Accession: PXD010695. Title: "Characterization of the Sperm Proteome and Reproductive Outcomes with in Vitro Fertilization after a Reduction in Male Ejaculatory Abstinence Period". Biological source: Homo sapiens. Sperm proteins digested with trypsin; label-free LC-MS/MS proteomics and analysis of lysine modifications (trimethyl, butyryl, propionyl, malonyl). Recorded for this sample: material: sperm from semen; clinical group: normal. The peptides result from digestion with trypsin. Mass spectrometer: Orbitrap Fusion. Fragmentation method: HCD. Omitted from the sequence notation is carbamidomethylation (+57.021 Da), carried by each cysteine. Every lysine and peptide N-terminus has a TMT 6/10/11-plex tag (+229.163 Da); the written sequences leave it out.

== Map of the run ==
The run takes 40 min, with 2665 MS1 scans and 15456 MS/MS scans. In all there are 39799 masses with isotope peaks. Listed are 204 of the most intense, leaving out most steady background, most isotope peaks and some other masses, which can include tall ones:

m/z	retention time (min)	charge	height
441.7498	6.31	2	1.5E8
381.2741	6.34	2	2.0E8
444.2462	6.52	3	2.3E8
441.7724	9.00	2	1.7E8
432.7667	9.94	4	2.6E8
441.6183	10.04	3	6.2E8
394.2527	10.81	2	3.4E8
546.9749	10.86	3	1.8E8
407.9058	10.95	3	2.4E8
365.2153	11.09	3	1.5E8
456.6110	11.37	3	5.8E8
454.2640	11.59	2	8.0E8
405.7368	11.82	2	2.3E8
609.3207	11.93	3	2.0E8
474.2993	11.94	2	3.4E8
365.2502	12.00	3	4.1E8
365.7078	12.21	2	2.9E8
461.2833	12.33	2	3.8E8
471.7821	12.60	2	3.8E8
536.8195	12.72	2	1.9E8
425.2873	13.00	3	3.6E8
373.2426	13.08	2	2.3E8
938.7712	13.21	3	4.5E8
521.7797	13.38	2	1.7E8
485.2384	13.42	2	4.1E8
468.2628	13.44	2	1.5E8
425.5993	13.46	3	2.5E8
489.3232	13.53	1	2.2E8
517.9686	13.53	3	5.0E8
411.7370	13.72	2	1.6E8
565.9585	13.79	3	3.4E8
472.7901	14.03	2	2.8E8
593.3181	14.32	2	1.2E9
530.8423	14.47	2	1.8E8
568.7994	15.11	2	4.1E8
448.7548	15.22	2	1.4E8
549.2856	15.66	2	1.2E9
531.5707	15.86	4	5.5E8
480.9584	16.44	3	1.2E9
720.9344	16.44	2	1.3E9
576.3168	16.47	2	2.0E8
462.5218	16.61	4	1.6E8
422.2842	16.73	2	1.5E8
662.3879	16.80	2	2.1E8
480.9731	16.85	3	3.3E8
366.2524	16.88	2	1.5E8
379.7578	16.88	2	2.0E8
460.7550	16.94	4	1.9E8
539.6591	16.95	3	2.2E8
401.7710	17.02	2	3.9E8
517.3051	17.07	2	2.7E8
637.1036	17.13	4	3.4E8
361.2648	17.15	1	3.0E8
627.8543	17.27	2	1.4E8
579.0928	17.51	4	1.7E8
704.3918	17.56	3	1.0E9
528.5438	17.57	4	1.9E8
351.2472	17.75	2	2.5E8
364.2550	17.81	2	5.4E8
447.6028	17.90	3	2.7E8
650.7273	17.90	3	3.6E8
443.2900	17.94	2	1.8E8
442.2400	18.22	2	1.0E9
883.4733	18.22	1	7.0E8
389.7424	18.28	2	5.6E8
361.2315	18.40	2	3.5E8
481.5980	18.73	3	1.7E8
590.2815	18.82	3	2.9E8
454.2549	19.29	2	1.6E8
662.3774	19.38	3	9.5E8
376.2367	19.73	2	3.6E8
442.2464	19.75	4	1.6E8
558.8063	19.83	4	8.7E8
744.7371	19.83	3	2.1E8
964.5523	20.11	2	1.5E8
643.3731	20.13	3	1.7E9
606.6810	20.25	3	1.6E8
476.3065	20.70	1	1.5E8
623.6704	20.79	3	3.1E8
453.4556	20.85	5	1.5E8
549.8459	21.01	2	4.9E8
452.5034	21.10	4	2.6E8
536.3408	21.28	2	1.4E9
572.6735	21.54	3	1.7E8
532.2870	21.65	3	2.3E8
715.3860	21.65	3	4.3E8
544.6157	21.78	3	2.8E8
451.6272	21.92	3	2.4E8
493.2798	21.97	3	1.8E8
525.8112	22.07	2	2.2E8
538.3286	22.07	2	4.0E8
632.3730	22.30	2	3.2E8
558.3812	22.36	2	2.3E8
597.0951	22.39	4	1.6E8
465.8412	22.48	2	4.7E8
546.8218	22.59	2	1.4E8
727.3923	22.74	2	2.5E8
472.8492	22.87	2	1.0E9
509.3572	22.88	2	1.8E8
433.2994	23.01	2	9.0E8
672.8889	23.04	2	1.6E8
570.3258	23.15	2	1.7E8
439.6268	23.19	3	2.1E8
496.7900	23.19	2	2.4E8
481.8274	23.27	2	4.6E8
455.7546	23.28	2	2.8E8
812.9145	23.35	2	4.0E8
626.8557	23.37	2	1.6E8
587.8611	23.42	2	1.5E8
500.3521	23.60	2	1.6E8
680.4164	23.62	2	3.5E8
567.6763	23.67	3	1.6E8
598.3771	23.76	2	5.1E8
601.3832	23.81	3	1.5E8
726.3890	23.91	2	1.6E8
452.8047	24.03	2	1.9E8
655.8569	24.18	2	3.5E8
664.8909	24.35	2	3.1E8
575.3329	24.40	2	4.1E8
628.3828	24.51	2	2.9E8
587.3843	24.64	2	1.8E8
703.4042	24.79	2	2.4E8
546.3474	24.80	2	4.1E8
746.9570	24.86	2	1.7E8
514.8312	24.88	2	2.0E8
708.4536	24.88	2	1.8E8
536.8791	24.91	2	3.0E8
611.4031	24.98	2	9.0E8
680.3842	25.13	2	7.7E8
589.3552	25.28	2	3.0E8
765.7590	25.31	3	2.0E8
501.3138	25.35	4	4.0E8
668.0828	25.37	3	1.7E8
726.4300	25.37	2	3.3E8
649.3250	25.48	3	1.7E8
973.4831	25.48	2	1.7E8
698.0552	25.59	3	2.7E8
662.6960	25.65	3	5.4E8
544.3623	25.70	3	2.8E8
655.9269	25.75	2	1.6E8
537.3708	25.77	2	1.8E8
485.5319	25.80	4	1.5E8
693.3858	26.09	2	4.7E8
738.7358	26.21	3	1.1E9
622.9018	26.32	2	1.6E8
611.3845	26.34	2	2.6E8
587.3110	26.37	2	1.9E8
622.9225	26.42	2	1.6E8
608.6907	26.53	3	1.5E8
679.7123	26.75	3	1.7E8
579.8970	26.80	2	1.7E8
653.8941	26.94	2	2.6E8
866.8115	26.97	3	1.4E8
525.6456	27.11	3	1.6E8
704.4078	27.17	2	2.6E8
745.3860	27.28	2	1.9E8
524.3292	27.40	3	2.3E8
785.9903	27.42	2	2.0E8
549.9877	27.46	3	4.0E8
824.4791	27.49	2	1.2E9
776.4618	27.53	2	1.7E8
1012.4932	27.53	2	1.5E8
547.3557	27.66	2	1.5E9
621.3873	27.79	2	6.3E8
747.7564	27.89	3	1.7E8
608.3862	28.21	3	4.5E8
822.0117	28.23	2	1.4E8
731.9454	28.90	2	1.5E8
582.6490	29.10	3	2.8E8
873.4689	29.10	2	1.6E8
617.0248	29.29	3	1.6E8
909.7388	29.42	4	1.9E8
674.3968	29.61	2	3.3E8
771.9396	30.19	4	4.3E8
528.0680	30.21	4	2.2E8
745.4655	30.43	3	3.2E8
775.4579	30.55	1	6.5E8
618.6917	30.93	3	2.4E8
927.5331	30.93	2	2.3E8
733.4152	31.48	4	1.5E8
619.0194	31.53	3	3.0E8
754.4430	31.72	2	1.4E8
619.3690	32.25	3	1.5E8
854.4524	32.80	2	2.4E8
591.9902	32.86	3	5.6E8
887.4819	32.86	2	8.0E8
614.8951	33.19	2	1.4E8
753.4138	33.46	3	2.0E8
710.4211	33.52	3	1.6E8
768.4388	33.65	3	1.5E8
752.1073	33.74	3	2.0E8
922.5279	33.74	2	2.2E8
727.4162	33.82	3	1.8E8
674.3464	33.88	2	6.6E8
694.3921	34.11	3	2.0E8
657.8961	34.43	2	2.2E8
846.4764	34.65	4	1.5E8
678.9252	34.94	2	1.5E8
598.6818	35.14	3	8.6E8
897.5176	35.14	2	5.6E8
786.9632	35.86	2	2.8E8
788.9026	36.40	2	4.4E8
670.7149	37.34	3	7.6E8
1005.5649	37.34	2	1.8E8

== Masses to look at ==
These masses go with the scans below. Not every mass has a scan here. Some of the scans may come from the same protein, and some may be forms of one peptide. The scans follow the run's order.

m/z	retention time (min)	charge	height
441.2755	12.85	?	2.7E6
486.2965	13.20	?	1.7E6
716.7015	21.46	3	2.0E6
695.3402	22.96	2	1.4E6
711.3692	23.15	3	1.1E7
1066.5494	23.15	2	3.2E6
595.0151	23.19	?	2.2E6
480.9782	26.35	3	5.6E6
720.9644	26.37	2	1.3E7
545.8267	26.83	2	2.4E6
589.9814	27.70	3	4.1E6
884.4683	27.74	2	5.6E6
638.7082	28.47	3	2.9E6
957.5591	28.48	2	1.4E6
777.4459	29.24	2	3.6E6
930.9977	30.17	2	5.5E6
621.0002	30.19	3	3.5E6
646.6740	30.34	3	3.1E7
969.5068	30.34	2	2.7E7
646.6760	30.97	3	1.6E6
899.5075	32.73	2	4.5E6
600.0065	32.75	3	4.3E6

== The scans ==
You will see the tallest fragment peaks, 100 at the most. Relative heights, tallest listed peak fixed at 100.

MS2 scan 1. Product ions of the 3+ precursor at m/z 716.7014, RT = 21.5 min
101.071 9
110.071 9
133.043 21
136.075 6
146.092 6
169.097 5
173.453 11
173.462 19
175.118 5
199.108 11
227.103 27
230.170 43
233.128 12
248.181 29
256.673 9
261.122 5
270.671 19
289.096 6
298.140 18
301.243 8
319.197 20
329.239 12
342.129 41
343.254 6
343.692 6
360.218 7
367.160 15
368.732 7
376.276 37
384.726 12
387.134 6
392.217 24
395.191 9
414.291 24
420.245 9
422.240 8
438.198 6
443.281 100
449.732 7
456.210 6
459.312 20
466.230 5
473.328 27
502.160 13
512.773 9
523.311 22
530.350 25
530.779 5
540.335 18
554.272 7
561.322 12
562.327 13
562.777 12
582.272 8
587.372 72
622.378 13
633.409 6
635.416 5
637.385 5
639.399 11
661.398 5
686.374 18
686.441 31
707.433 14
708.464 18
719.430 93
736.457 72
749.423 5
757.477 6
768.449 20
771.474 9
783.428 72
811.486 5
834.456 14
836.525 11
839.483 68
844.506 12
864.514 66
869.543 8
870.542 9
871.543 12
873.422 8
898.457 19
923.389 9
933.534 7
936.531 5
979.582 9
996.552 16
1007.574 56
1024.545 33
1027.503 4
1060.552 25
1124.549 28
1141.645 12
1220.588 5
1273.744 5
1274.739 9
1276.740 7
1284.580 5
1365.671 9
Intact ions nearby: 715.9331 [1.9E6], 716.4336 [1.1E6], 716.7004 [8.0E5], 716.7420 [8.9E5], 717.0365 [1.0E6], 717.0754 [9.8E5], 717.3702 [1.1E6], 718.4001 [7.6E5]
Top candidate: VNPPVQCPEDPYM[+15.9949]K [firm]
Explained peaks:
101.071,immonium Q
133.043,immonium C(cam)
136.075,immonium Y
230.170,intact tag
301.243,a1
329.239,b1
342.129,internal PED
343.692,y3²⁺
360.218,y4-CH4SO²⁺
376.276,y1
387.134,internal CPE
392.217,y4²⁺
422.240,internal PPVQ
443.281,b2
449.732,y5²⁺
459.312,y2-CH4SO
502.160,internal CPED
523.311,y2
530.779,y7-CH4SO²⁺
540.335,b3
562.777,y7²⁺
582.272,internal PPVQC
622.378,y3-CH4SO
637.385,b4
686.374,y3
708.464,a5
719.430,b5-NH3
736.457,b5
783.428,y4
834.456,y5-CH4SO
836.525,a6
864.514,b6
898.457,y5
996.552,a7
1024.545,b7
1027.503,y6
1060.552,y7-CH4SO
1124.549,y7
1220.588,y8-CH4SO
1284.580,y8
1365.671,b10
Likely interfering peptide: ALPQEAPAPEASAVGGPK, 3+, precursor 716.74. Ions: b2 414.291, y2 473.328, y3 530.350, y4 587.372, b4 639.399, y5 686.441, y6 757.477, b5 768.449, b6 839.483, y7 844.506, b7 936.531, b8 1007.574, y10 1141.645

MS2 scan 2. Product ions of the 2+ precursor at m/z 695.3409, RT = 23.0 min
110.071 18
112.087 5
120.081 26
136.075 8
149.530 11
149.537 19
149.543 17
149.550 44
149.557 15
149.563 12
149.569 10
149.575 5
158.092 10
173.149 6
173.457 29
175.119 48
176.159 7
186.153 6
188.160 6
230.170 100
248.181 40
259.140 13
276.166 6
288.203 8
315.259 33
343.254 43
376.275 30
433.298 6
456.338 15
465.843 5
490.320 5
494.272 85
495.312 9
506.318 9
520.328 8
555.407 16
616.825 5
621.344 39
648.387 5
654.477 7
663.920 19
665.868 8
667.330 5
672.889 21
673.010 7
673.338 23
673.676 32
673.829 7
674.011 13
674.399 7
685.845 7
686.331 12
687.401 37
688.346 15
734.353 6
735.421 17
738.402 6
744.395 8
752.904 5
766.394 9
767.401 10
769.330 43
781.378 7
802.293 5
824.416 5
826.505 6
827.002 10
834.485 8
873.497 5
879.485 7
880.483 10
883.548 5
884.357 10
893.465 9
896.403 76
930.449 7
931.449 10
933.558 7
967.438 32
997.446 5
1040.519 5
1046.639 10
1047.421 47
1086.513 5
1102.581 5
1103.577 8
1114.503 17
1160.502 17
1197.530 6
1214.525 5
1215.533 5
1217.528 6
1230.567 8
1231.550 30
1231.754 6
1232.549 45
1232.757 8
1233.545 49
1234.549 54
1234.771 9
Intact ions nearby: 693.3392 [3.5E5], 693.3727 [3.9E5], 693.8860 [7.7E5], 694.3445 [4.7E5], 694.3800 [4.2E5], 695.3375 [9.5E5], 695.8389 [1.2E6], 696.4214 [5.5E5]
Top candidate: IYDCDAFTR [firm]
Explained peaks:
112.087,immonium R-NH3
120.081,immonium F
136.075,immonium Y
158.092,y1-NH3
175.119,y1
230.170,intact tag
259.140,y2-NH3
276.166,y2
315.259,a1
343.254,b1
494.272,y4
506.318,b2
621.344,b3
686.331,parent-H2O²⁺
769.330,y6
781.378,b4
884.357,y7
896.403,b5
967.438,b6
1047.421,y8
1086.513,a7
1114.503,b7

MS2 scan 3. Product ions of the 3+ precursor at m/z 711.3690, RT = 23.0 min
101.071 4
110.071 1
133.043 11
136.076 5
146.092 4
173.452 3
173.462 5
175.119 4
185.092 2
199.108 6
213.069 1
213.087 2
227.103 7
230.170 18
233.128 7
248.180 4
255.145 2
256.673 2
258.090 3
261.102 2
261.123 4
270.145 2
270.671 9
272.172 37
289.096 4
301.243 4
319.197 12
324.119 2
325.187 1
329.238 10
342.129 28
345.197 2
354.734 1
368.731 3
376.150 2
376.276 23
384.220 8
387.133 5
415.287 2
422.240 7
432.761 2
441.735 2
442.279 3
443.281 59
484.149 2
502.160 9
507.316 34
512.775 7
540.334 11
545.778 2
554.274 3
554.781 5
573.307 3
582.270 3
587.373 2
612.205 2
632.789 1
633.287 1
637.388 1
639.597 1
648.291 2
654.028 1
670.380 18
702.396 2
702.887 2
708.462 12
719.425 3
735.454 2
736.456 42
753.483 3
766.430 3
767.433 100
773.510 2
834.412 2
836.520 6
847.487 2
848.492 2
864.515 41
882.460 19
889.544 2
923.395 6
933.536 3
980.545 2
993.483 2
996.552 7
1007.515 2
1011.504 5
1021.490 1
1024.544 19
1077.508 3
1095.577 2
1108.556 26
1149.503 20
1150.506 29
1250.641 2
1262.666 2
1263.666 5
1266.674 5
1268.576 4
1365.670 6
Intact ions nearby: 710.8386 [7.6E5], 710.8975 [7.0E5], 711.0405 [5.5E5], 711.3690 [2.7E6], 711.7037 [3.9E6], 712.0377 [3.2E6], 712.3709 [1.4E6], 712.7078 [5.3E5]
Relative to scan 1, the neutral mass is about 16.00 Da lighter. The peaks in common include scan 1's b2, b3, b4, b5, b6, b7, b10 and y1. Moved by the same mass, divided by the ion's charge: scan 1's y2 to 507.316, y3 to 670.380, y4 to 767.433, y4²⁺ to 384.220, y5 to 882.460.
Top candidate: VNPPVQCPEDPYMK [firm]
Explained peaks:
101.071,immonium Q
133.043,immonium C(cam)
136.076,immonium Y
185.092,internal DP-CO
199.108,internal PE-CO
213.087,internal DP
227.103,internal PE
230.170,intact tag
233.128,internal PY-CO
258.090,internal CP
261.102,internal QC-CO
261.123,internal PY
289.096,internal QC
301.243,a1
324.119,internal PED-H2O
325.187,internal PVQ
329.238,b1
342.129,internal PED
376.150,internal DPY
376.276,y1
384.220,y4²⁺
387.133,internal CPE
415.287,a2
422.240,internal PPVQ
441.735,y5²⁺
443.281,b2
502.160,internal CPED
507.316,y2
540.334,b3
545.778,y7-H2O²⁺
554.781,y7²⁺
582.270,internal PPVQC
637.388,b4
670.380,y3
708.462,a5
719.425,b5-NH3
736.456,b5
767.433,y4
836.520,a6
847.487,b6-NH3
864.515,b6
882.460,y5
993.483,y6-H2O
996.552,a7
1007.515,b7-NH3
1011.504,y6
1024.544,b7
1108.556,y7
1250.641,b9
1268.576,y8
1365.670,b10

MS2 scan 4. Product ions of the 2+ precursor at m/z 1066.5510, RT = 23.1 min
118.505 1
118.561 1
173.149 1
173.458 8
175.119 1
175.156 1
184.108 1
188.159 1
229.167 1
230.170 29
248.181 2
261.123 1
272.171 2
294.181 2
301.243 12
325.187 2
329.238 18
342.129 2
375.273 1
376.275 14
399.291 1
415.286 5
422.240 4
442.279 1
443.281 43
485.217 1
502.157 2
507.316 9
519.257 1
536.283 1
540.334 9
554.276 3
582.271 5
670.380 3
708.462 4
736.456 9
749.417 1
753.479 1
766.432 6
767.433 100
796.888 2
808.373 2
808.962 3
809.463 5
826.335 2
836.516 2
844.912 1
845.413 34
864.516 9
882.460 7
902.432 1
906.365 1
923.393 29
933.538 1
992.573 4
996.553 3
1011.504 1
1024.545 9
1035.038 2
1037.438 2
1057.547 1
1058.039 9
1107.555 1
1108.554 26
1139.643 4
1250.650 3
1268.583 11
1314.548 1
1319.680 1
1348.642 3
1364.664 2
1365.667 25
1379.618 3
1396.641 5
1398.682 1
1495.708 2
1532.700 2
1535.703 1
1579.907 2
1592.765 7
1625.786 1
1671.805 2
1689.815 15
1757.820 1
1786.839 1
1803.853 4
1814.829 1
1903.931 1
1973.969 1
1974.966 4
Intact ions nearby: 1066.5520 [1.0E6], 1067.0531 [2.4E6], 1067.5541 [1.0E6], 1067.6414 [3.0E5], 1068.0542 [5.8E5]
Same neutral mass as scan 3, at another charge and at about the same time. Recurring here: scan 3's y1, y2, y3, y4, y5, y6, y7 and y8.
Top candidate: VNPPVQCPEDPYMK [firm]
Explained peaks:
230.170,intact tag
261.123,internal PY
294.181,internal PPV
301.243,a1
325.187,internal PVQ
329.238,b1
342.129,internal PED
376.275,y1
415.286,a2
422.240,internal PPVQ
443.281,b2
485.217,internal PVQC
502.157,internal CPED
507.316,y2
540.334,b3
582.271,internal PPVQC
670.380,y3
708.462,a5
736.456,b5
749.417,y4-H2O
767.433,y4
796.888,y11²⁺
836.516,a6
845.413,y12²⁺
864.516,b6
882.460,y5
902.432,y13²⁺
996.553,a7
1011.504,y6
1024.545,b7
1057.547,parent-H2O²⁺
1058.039,parent-NH3²⁺
1108.554,y7
1250.650,b9
1268.583,y8
1348.642,b10-NH3
1365.667,b10
1379.618,y9-NH3
1396.641,y9
1495.708,y10
1592.765,y11
1625.786,b12
1671.805,y12-H2O
1689.815,y12
1786.839,y13-NH3
1803.853,y13

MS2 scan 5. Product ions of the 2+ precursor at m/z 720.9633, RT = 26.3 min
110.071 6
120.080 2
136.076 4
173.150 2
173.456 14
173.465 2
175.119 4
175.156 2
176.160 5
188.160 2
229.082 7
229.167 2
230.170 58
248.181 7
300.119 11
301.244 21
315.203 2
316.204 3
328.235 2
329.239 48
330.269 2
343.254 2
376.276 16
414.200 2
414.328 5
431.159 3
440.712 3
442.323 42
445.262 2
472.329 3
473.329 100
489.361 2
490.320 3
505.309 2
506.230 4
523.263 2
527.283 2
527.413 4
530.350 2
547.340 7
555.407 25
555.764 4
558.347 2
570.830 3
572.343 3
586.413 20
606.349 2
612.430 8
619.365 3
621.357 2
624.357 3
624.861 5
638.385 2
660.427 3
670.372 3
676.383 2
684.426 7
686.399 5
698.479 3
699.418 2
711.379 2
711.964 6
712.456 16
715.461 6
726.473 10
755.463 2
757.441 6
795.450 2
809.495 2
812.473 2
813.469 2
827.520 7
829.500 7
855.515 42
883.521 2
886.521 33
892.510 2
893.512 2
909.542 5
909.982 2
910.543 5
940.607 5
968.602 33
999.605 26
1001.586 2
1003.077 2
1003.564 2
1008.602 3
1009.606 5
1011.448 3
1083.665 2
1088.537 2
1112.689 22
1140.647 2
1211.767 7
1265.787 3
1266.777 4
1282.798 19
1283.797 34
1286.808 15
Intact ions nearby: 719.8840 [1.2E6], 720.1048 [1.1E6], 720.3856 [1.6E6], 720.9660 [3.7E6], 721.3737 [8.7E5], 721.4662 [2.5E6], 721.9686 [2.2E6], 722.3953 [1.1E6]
Top candidate: VILGNELPK [firm]
Explained peaks:
230.170,intact tag
301.244,a1
329.239,b1
376.276,y1
414.200,internal LGNE
414.328,a2
442.323,b2
473.329,y2
527.413,a3
555.407,b3
586.413,y3
612.430,b4
698.479,a5
711.964,parent-H2O²⁺
712.456,parent-NH3²⁺
715.461,y4
726.473,b5
812.473,y5-NH3
813.469,y5-NH3 iso1
827.520,a6
829.500,y5
855.515,b6
886.521,y6
940.607,a7
968.602,b7
999.605,y7
1112.689,y8

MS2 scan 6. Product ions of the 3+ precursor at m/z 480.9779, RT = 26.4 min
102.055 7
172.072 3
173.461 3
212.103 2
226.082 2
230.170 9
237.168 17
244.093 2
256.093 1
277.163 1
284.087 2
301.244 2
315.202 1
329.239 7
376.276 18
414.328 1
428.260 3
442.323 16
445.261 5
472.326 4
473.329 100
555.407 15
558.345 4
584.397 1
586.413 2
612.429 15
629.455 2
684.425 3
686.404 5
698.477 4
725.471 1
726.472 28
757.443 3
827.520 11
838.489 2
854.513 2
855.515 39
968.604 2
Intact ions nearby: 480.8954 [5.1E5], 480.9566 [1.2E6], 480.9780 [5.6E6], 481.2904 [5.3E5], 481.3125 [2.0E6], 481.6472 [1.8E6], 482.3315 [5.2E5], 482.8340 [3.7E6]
The same neutral mass as scan 5, at another charge and at about the same time. Shared peaks include that scan's b3, b4, b5, b6, b7, y1, y2 and y3.
Top candidate: VILGNELPK [firm]
Explained peaks:
102.055,immonium E
172.072,internal GN
226.082,internal NE-H2O
230.170,intact tag
237.168,y2²⁺
244.093,internal NE
301.244,a1
329.239,b1
376.276,y1
414.328,a2
442.323,b2
473.329,y2
555.407,b3
586.413,y3
612.429,b4
698.477,a5
726.472,b5
827.520,a6
838.489,b6-NH3
855.515,b6
968.604,b7
Likely interfering peptide: SQIQAPNPK, 3+, precursor 480.96. Ions: b2 445.261, b3 558.345, y4 684.425, b4 686.404, b5 757.443

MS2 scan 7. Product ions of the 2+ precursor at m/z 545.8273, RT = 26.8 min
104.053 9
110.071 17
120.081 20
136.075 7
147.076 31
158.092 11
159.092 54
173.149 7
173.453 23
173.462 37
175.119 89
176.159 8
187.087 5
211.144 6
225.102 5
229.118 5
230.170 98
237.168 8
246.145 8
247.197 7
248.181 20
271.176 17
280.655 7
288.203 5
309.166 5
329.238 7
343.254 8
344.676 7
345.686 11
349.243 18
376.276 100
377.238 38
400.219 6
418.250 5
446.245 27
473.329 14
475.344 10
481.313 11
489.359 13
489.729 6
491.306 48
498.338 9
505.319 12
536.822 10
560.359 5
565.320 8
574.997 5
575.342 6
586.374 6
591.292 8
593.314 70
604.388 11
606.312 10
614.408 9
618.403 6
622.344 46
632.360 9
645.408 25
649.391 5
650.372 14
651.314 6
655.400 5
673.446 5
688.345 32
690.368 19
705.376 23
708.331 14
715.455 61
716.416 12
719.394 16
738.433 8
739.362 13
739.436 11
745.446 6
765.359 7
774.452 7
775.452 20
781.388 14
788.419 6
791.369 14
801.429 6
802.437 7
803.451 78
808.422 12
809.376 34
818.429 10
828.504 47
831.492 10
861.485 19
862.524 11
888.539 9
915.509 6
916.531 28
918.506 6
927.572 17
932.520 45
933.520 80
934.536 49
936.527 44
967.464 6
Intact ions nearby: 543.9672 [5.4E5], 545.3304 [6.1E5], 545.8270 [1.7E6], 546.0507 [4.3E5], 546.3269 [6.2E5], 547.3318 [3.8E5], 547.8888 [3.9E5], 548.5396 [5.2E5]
Top candidate: SEFPLLR [firm]
Explained peaks:
120.081,immonium F
158.092,y1-NH3
175.119,y1
230.170,intact tag
271.176,y2-NH3
288.203,y2
418.250,a2
446.245,b2
481.313,y4-NH3
498.338,y4
536.822,parent-H2O²⁺
565.320,a3
593.314,b3
645.408,y5
690.368,b4
774.452,y6
775.452,a5
803.451,b5
888.539,a6
916.531,b6

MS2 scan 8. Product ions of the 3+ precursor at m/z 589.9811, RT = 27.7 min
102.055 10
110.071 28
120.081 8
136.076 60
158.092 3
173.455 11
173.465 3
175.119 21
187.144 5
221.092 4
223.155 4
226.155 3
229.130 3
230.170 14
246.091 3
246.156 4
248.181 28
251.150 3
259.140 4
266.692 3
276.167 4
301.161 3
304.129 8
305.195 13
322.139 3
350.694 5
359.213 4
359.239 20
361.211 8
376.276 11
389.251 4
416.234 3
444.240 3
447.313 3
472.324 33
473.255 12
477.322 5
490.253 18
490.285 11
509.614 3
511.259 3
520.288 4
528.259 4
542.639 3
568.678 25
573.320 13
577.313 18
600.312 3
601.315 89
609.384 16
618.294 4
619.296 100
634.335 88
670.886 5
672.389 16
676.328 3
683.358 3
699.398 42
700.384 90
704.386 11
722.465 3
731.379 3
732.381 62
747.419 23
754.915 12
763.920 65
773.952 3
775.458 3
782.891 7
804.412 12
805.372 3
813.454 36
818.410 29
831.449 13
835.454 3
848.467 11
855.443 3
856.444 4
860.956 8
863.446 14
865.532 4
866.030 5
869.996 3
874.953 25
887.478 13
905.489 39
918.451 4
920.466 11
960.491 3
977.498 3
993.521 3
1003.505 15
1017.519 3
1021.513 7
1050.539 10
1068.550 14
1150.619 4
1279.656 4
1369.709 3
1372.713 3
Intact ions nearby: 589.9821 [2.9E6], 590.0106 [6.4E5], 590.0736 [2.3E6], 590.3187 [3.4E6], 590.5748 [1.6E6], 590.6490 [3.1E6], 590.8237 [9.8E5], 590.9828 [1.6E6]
Top candidate: EGGQVYGTLGGMLTR [firm]
Explained peaks:
102.055,immonium E
136.076,immonium Y
158.092,y1-NH3
175.119,y1
221.092,internal YG
230.170,intact tag
246.091,internal GGM
259.140,y2-NH3
276.167,y2
304.129,internal YGT-H2O
322.139,internal YGT
359.213,b1
389.251,y3
416.234,b2
444.240,y9-H2O²⁺
473.255,b3
520.288,y4
573.320,a4
577.313,y5
601.315,b4
634.335,y6
672.389,a5
683.358,b5-NH3
700.384,b5
747.419,y7
835.454,a6
848.467,y8
863.446,b6
887.478,y9-H2O
905.489,y9
920.466,b7
993.521,a8
1003.505,b8-H2O
1021.513,b8
1050.539,y10-H2O
1068.550,y10

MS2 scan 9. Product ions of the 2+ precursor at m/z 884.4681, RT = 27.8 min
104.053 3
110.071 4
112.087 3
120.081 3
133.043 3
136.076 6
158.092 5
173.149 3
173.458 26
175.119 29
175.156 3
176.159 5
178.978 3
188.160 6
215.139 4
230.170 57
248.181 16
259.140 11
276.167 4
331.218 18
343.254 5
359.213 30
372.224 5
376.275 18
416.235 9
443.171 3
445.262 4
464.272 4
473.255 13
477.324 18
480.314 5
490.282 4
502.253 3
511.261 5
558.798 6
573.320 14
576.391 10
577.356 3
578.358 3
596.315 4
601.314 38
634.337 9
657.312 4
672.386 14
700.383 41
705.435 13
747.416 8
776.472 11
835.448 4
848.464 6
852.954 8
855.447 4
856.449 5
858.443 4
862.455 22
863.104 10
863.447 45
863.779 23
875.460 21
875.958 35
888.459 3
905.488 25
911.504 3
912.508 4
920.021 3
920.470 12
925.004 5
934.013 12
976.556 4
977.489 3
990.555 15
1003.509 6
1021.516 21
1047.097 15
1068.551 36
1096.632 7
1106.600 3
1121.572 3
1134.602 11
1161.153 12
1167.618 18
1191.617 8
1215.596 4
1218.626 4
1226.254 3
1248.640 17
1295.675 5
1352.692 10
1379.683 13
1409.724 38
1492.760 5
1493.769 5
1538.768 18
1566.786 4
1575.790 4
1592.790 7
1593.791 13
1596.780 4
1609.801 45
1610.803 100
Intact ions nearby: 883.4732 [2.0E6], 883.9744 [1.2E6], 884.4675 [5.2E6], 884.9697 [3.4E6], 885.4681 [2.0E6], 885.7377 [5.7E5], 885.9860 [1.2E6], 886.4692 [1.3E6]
The same neutral mass as scan 8, at another charge and at about the same time. The peaks in common include that scan's b8, y1, y2, y6, y7, y8, y9 and y10.
Top candidate: EGGQVYGTLGGMLTR [firm]
Explained peaks:
104.053,immonium M
112.087,immonium R-NH3
136.076,immonium Y
158.092,y1-NH3
175.119,y1
215.139,internal TL
230.170,intact tag
259.140,y2-NH3
276.167,y2
331.218,a1
359.213,b1
372.224,y3-NH3
416.235,b2
445.262,a3
473.255,b3
573.320,a4
601.314,b4
634.337,y6
672.386,a5
700.383,b5
747.416,y7
835.448,a6
848.464,y8
863.447,b6
875.460,parent-H2O²⁺
875.958,parent-NH3²⁺
888.459,y9-NH3
905.488,y9
920.470,b7
1003.509,b8-H2O
1021.516,b8
1068.551,y10
1106.600,a9
1134.602,b9
1167.618,y11
1191.617,b10
1248.640,b11
1295.675,y12
1352.692,y13
1379.683,b12
1409.724,y14
1492.760,b13
1493.769,b13 iso1
1575.790,b14-H2O

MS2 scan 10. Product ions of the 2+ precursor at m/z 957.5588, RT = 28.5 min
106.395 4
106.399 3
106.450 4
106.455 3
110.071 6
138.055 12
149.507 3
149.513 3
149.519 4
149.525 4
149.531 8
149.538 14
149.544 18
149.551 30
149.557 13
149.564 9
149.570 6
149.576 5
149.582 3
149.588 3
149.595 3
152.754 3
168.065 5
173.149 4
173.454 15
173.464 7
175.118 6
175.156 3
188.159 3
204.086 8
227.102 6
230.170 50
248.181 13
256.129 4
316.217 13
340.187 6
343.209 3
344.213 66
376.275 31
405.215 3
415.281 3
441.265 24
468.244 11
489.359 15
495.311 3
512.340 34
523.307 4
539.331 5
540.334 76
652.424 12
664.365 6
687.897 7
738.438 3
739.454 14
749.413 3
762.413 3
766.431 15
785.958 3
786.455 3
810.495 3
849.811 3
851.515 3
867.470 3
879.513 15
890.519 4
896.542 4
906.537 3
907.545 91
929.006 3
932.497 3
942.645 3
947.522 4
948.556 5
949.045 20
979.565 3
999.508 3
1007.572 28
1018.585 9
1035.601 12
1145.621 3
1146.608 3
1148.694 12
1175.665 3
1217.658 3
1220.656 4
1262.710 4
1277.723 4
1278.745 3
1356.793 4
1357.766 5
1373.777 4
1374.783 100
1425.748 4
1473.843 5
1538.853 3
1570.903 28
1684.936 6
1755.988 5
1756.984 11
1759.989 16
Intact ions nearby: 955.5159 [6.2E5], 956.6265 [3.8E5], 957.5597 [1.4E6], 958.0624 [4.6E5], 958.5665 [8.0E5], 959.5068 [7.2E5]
Top candidate: NPVPELQPASYLK [firm]
Explained peaks:
227.102,internal PE
230.170,intact tag
256.129,internal PAS
316.217,a1
340.187,internal PEL
344.213,b1
376.275,y1
441.265,b2
468.244,internal PELQ
489.359,y2
512.340,a3
523.307,b3-NH3
540.334,b3
652.424,y3
664.365,internal PVPELQ
687.897,y10²⁺
738.438,a5
739.454,y4
766.431,b5
785.958,y12²⁺
786.455,y12²⁺ iso1
810.495,y5
851.515,a6
879.513,b6
890.519,y6-NH3
907.545,y6
948.556,parent-H2O²⁺
949.045,parent-NH3²⁺
1007.572,b7
1018.585,y7-NH3
1035.601,y7
1148.694,y8
1175.665,b9
1277.723,y9
1357.766,y10-NH3
1374.783,y10
1425.748,b11
1473.843,y11
1538.853,b12
1570.903,y12

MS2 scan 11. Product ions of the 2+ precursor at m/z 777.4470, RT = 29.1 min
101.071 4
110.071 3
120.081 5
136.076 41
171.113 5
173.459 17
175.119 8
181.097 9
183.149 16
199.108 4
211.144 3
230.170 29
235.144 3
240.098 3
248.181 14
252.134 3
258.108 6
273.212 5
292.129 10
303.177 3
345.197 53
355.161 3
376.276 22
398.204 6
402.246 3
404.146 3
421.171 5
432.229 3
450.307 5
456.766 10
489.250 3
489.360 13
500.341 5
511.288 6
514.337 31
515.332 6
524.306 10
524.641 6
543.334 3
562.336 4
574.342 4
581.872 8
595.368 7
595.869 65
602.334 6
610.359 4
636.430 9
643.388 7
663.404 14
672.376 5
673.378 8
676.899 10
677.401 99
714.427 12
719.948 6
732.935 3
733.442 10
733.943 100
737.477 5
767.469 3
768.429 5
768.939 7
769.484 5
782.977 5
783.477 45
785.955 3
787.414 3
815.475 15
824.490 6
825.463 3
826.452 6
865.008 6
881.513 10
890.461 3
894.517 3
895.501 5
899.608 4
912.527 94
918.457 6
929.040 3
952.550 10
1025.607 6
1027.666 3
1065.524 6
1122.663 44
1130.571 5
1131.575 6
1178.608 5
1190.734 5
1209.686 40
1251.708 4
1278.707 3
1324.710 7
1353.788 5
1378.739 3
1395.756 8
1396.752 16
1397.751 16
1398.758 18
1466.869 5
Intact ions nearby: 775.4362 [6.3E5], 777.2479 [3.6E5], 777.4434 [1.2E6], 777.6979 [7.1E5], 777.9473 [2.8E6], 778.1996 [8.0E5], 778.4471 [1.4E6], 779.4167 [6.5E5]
Top candidate: N[+0.9840]SGIAGGMFLK [good]
Explained peaks:
120.081,immonium F
230.170,intact tag
345.197,b1
376.276,y1
432.229,b2
489.250,b3
489.360,y2
574.342,a4
602.334,b4
636.430,y3
673.378,b5
767.469,y4
768.429,parent-H2O²⁺
787.414,b7
824.490,y5
881.513,y6
890.461,a8
918.457,b8
952.550,y7
1065.524,b9
1122.663,y9
1178.608,b10
1209.686,y10

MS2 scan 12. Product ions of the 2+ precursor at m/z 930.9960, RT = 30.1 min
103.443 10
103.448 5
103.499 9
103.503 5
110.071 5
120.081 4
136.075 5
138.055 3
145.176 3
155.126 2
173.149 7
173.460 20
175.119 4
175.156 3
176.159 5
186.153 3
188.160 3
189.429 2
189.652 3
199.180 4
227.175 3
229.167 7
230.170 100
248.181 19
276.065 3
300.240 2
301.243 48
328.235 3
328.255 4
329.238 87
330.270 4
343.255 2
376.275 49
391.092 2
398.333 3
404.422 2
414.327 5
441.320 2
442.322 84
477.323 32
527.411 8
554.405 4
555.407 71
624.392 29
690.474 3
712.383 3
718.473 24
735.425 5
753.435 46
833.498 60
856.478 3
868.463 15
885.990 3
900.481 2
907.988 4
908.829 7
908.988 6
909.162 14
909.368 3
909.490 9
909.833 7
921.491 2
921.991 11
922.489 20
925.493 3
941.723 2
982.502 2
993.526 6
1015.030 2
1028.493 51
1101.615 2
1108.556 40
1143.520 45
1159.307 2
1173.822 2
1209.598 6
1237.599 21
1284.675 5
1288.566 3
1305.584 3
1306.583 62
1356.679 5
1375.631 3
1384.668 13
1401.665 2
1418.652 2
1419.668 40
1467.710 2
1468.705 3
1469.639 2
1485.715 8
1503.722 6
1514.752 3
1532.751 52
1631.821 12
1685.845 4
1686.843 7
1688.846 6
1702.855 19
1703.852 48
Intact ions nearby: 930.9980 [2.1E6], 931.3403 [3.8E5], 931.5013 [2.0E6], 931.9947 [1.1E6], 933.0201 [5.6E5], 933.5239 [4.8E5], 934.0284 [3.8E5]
Top candidate: VLLYDCDEFTK [firm]
Explained peaks:
120.081,immonium F
136.075,immonium Y
199.180,internal LL-CO
227.175,internal LL
230.170,intact tag
276.065,internal DC
301.243,a1
329.238,b1
376.275,y1
391.092,internal DCD
414.327,a2
442.322,b2
477.323,y2
527.411,a3
555.407,b3
624.392,y3
690.474,a4
718.473,b4
735.425,y4-H2O
753.435,y4
833.498,b5
868.463,y5
921.991,parent-H2O²⁺
922.489,parent-NH3²⁺
993.526,b6
1028.493,y6
1108.556,b7
1143.520,y7
1209.598,a8
1237.599,b8
1288.566,y8-H2O
1306.583,y8
1356.679,a9
1384.668,b9
1401.665,y9-H2O
1419.668,y9
1467.710,b10-H2O
1468.705,b10-H2O iso1
1485.715,b10
1514.752,y10-H2O
1532.751,y10

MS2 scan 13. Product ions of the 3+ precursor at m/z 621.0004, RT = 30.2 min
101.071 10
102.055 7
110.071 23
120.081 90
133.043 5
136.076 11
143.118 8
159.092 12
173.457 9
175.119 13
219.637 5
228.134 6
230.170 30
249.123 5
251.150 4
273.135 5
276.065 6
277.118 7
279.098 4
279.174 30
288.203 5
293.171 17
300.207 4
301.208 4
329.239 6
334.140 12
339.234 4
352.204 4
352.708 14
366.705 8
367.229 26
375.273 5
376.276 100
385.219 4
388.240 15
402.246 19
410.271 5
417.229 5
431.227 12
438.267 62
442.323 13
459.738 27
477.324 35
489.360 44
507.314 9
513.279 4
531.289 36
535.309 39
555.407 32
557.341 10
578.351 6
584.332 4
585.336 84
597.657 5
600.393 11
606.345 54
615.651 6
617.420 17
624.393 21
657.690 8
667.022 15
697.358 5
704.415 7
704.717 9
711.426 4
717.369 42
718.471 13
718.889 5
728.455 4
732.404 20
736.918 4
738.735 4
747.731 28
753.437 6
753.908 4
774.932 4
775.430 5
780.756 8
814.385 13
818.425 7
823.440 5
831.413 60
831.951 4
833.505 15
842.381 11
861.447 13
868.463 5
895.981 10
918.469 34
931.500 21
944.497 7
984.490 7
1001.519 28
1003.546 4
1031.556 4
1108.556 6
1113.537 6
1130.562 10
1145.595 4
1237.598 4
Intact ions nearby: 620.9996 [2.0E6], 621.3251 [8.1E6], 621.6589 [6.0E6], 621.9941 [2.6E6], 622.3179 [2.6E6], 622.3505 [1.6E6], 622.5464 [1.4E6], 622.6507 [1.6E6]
The same neutral mass as scan 12, in a different charge state and at about the same time. Recurring here: that scan's b5, b7, b8, y1, y2, y3, y4 and y5.
Top candidate: VLLYDCDEFTK [firm]
Explained peaks:
102.055,immonium E
120.081,immonium F
133.043,immonium C(cam)
136.076,immonium Y
230.170,intact tag
329.239,b1
376.276,y1
442.323,b2
477.324,y2
555.407,b3
624.393,y3
718.471,b4
753.437,y4
833.505,b5
868.463,y5
1108.556,b7
1237.598,b8

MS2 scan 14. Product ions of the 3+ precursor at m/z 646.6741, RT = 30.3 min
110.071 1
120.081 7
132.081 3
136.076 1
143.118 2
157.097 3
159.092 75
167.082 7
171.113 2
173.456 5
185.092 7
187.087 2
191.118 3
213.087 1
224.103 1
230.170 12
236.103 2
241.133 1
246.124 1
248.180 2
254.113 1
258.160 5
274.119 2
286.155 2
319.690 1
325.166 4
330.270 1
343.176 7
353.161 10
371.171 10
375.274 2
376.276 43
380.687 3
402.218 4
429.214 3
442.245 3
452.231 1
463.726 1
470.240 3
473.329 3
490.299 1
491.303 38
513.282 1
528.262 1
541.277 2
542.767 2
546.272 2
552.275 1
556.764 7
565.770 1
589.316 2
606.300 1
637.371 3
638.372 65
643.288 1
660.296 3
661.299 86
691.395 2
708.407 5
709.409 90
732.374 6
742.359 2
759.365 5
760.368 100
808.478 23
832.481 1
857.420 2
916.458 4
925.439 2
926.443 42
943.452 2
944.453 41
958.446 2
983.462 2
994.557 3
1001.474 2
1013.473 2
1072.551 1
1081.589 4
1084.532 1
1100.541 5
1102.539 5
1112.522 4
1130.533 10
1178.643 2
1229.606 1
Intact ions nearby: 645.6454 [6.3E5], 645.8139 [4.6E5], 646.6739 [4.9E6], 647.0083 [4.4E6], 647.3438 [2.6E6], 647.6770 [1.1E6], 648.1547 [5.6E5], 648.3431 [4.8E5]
Top candidate: GDGSDVPSWVAFDK [firm]
Explained peaks:
120.081,immonium F
143.118,internal VA-CO
157.097,internal PS-CO
159.092,immonium W
167.082,internal PS-H2O
171.113,internal VA
185.092,internal PS
230.170,intact tag
246.124,internal SW-CO
258.160,internal WV-CO
274.119,internal SW
286.155,internal WV
319.690,y3²⁺
353.161,internal PSW-H2O
371.171,internal PSW
376.276,y1
402.218,b2
470.240,internal VPSW
491.303,y2
528.262,b4-H2O
541.277,internal PSWVA
546.272,b4
638.372,y3
643.288,b5-H2O
661.299,b5
691.395,y4-H2O
709.409,y4
732.374,a6
742.359,b6-H2O
760.368,b6
808.478,y5
857.420,b7
916.458,a8
926.443,b8-H2O
944.453,b8
994.557,y6
1081.589,y7
1102.539,a9
1112.522,b9-H2O
1130.533,b9
1178.643,y8
1229.606,b10

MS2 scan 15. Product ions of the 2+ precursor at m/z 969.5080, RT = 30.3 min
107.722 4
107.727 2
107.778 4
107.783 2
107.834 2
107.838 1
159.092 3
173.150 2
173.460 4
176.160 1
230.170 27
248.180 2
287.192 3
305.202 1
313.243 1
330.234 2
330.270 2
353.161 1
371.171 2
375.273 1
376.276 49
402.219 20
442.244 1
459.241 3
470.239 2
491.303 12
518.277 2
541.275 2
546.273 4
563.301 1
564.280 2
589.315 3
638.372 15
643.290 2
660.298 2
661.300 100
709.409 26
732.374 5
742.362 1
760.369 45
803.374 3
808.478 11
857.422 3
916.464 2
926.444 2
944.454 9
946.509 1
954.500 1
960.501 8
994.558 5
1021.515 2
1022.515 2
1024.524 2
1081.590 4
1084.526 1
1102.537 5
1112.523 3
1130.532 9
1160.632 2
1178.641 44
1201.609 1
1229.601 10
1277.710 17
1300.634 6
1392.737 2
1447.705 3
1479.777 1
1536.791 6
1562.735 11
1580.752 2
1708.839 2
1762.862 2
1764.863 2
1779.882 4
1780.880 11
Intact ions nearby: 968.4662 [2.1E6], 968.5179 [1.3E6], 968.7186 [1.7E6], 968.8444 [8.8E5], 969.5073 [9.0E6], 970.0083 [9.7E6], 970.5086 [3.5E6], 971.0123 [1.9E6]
The same neutral mass as scan 14, in a different charge state and at about the same time. Recurring here: scan 14's y1, y2, y3, y4, y5, y6, y7 and y8.
Top candidate: GDGSDVPSWVAFDK [firm]
Explained peaks:
159.092,immonium W
230.170,intact tag
287.192,b1
353.161,internal PSW-H2O
371.171,internal PSW
376.276,y1
402.219,b2
459.241,b3
470.239,internal VPSW
491.303,y2
518.277,a4
541.275,internal PSWVA
546.273,b4
638.372,y3
643.290,b5-H2O
661.300,b5
709.409,y4
732.374,a6
742.362,b6-H2O
760.369,b6
808.478,y5
857.422,b7
916.464,a8
926.444,b8-H2O
944.454,b8
960.501,parent-H2O²⁺
994.558,y6
1081.590,y7
1102.537,a9
1112.523,b9-H2O
1130.532,b9
1160.632,y8-H2O
1178.641,y8
1201.609,a10
1229.601,b10
1277.710,y9
1300.634,b11
1392.737,y10
1447.705,b12
1479.777,y11
1536.791,y12
1562.735,b13

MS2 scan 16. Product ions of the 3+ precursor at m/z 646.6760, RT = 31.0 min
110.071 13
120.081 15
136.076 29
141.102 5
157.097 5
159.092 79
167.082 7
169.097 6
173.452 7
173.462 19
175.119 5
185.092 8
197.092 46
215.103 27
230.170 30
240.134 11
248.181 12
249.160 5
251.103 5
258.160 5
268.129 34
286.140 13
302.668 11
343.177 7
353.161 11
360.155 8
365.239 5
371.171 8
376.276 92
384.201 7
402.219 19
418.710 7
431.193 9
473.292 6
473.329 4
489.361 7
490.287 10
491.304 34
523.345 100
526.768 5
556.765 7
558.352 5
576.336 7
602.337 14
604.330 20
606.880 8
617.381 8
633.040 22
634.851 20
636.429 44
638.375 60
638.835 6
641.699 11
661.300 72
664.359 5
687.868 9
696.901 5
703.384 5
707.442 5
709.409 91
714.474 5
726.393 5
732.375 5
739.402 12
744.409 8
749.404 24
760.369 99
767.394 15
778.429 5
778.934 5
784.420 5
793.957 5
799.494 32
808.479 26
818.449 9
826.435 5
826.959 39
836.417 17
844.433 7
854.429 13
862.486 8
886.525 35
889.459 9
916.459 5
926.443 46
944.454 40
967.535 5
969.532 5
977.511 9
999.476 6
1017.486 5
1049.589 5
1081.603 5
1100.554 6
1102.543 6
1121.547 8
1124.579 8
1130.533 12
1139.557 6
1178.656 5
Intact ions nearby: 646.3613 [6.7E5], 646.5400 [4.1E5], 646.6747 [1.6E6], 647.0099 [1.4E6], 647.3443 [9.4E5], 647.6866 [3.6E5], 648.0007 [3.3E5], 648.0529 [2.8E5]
The same neutral mass as scan 15, at another charge. Shared peaks include that scan's b6, b8, b9, y1, y2, y3, y4 and y5.
Top candidate: GDGSDVPSWVAFDK [good]
Explained peaks:
120.081,immonium F
157.097,internal PS-CO
159.092,immonium W
167.082,internal PS-H2O
185.092,internal PS
215.103,internal DV
230.170,intact tag
353.161,internal PSW-H2O
371.171,internal PSW
376.276,y1
402.219,b2
473.292,y2-H2O
491.304,y2
638.375,y3
661.300,b5
687.868,y10-H2O²⁺
709.409,y4
732.375,a6
760.369,b6
808.479,y5
916.459,a8
926.443,b8-H2O
944.454,b8
1102.543,a9
1130.533,b9

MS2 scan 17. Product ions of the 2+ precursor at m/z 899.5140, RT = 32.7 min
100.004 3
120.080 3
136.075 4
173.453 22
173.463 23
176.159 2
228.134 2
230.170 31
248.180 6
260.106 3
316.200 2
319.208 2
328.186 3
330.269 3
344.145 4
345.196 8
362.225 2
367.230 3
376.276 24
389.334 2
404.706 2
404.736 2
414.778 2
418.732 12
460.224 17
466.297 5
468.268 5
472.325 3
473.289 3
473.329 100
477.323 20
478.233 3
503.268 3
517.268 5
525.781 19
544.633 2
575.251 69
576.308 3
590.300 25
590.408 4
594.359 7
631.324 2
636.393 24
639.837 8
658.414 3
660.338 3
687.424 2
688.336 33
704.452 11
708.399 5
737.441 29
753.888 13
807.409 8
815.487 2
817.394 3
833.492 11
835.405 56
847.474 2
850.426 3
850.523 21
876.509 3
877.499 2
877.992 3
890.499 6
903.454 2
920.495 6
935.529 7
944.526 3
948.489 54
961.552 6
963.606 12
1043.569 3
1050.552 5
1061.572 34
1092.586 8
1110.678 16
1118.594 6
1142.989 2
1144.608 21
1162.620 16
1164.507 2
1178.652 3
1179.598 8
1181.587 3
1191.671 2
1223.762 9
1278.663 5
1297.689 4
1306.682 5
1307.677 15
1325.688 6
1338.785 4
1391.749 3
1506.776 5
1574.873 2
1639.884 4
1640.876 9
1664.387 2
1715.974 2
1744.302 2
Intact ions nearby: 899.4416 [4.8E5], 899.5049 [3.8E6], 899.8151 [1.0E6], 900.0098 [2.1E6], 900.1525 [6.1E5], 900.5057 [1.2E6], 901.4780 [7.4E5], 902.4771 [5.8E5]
Top candidate: DDDIFIITYPK [good]
Explained peaks:
120.080,immonium F
136.075,immonium Y
230.170,intact tag
344.145,internal DDI
345.196,b1
376.276,y1
460.224,b2
473.329,y2
575.251,b3
636.393,y3
660.338,a4
688.336,b4
737.441,y4
807.409,a5
817.394,b5-H2O
833.492,y5-NH3
835.405,b5
850.523,y5
890.499,parent-H2O²⁺
920.495,a6
948.489,b6
963.606,y6
1043.569,b7-H2O
1061.572,b7
1110.678,y7
1144.608,b8-H2O
1162.620,b8
1223.762,y8
1297.689,a9
1307.677,b9-H2O
1325.688,b9
1338.785,y9

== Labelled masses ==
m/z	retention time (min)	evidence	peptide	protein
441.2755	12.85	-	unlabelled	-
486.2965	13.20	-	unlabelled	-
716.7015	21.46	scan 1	VNPPVQCPEDPYM[+15.9949]K	EFHC2
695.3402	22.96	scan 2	IYDCDAFTR	EFHC2
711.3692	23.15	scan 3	VNPPVQCPEDPYMK	EFHC2
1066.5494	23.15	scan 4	VNPPVQCPEDPYMK	EFHC2
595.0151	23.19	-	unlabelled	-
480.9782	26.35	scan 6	VILGNELPK	PSMB9
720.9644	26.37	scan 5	VILGNELPK	PSMB9
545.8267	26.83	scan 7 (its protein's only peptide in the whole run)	SEFPLLR	DOP1B (rests on one peptide)
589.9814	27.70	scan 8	EGGQVYGTLGGMLTR	PSMB9
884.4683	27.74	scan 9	EGGQVYGTLGGMLTR	PSMB9
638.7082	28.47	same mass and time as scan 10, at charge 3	NPVPELQPASYLK	EFHC2
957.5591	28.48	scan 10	NPVPELQPASYLK	EFHC2
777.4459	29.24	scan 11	N[+0.9840]SGIAGGMFLK	EFHC2
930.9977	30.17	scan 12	VLLYDCDEFTK	EFHC2
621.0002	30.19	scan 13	VLLYDCDEFTK	EFHC2
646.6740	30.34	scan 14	GDGSDVPSWVAFDK	EFHC2
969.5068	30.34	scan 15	GDGSDVPSWVAFDK	EFHC2
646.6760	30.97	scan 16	GDGSDVPSWVAFDK	EFHC2
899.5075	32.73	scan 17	DDDIFIITYPK	SULT2B1
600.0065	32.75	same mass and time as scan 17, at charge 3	DDDIFIITYPK	SULT2B1

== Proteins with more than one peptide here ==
- Scans 1, 2, 3, 4, 10, 11, 12, 13, 14, 15 and 16: 6 peptides of EF-hand domain-containing family member C2 (EFHC2, Q5JST6). These scans cover residues 63-76, 167-175, 185-198, 351-361, 473-483 and 703-715 of its 749 residues.
- Scans 5, 6, 8 and 9: 2 peptides of Proteasome subunit beta type-9 (PSMB9, P28065). These scans cover residues 127-141 and 207-215 of its 219 residues.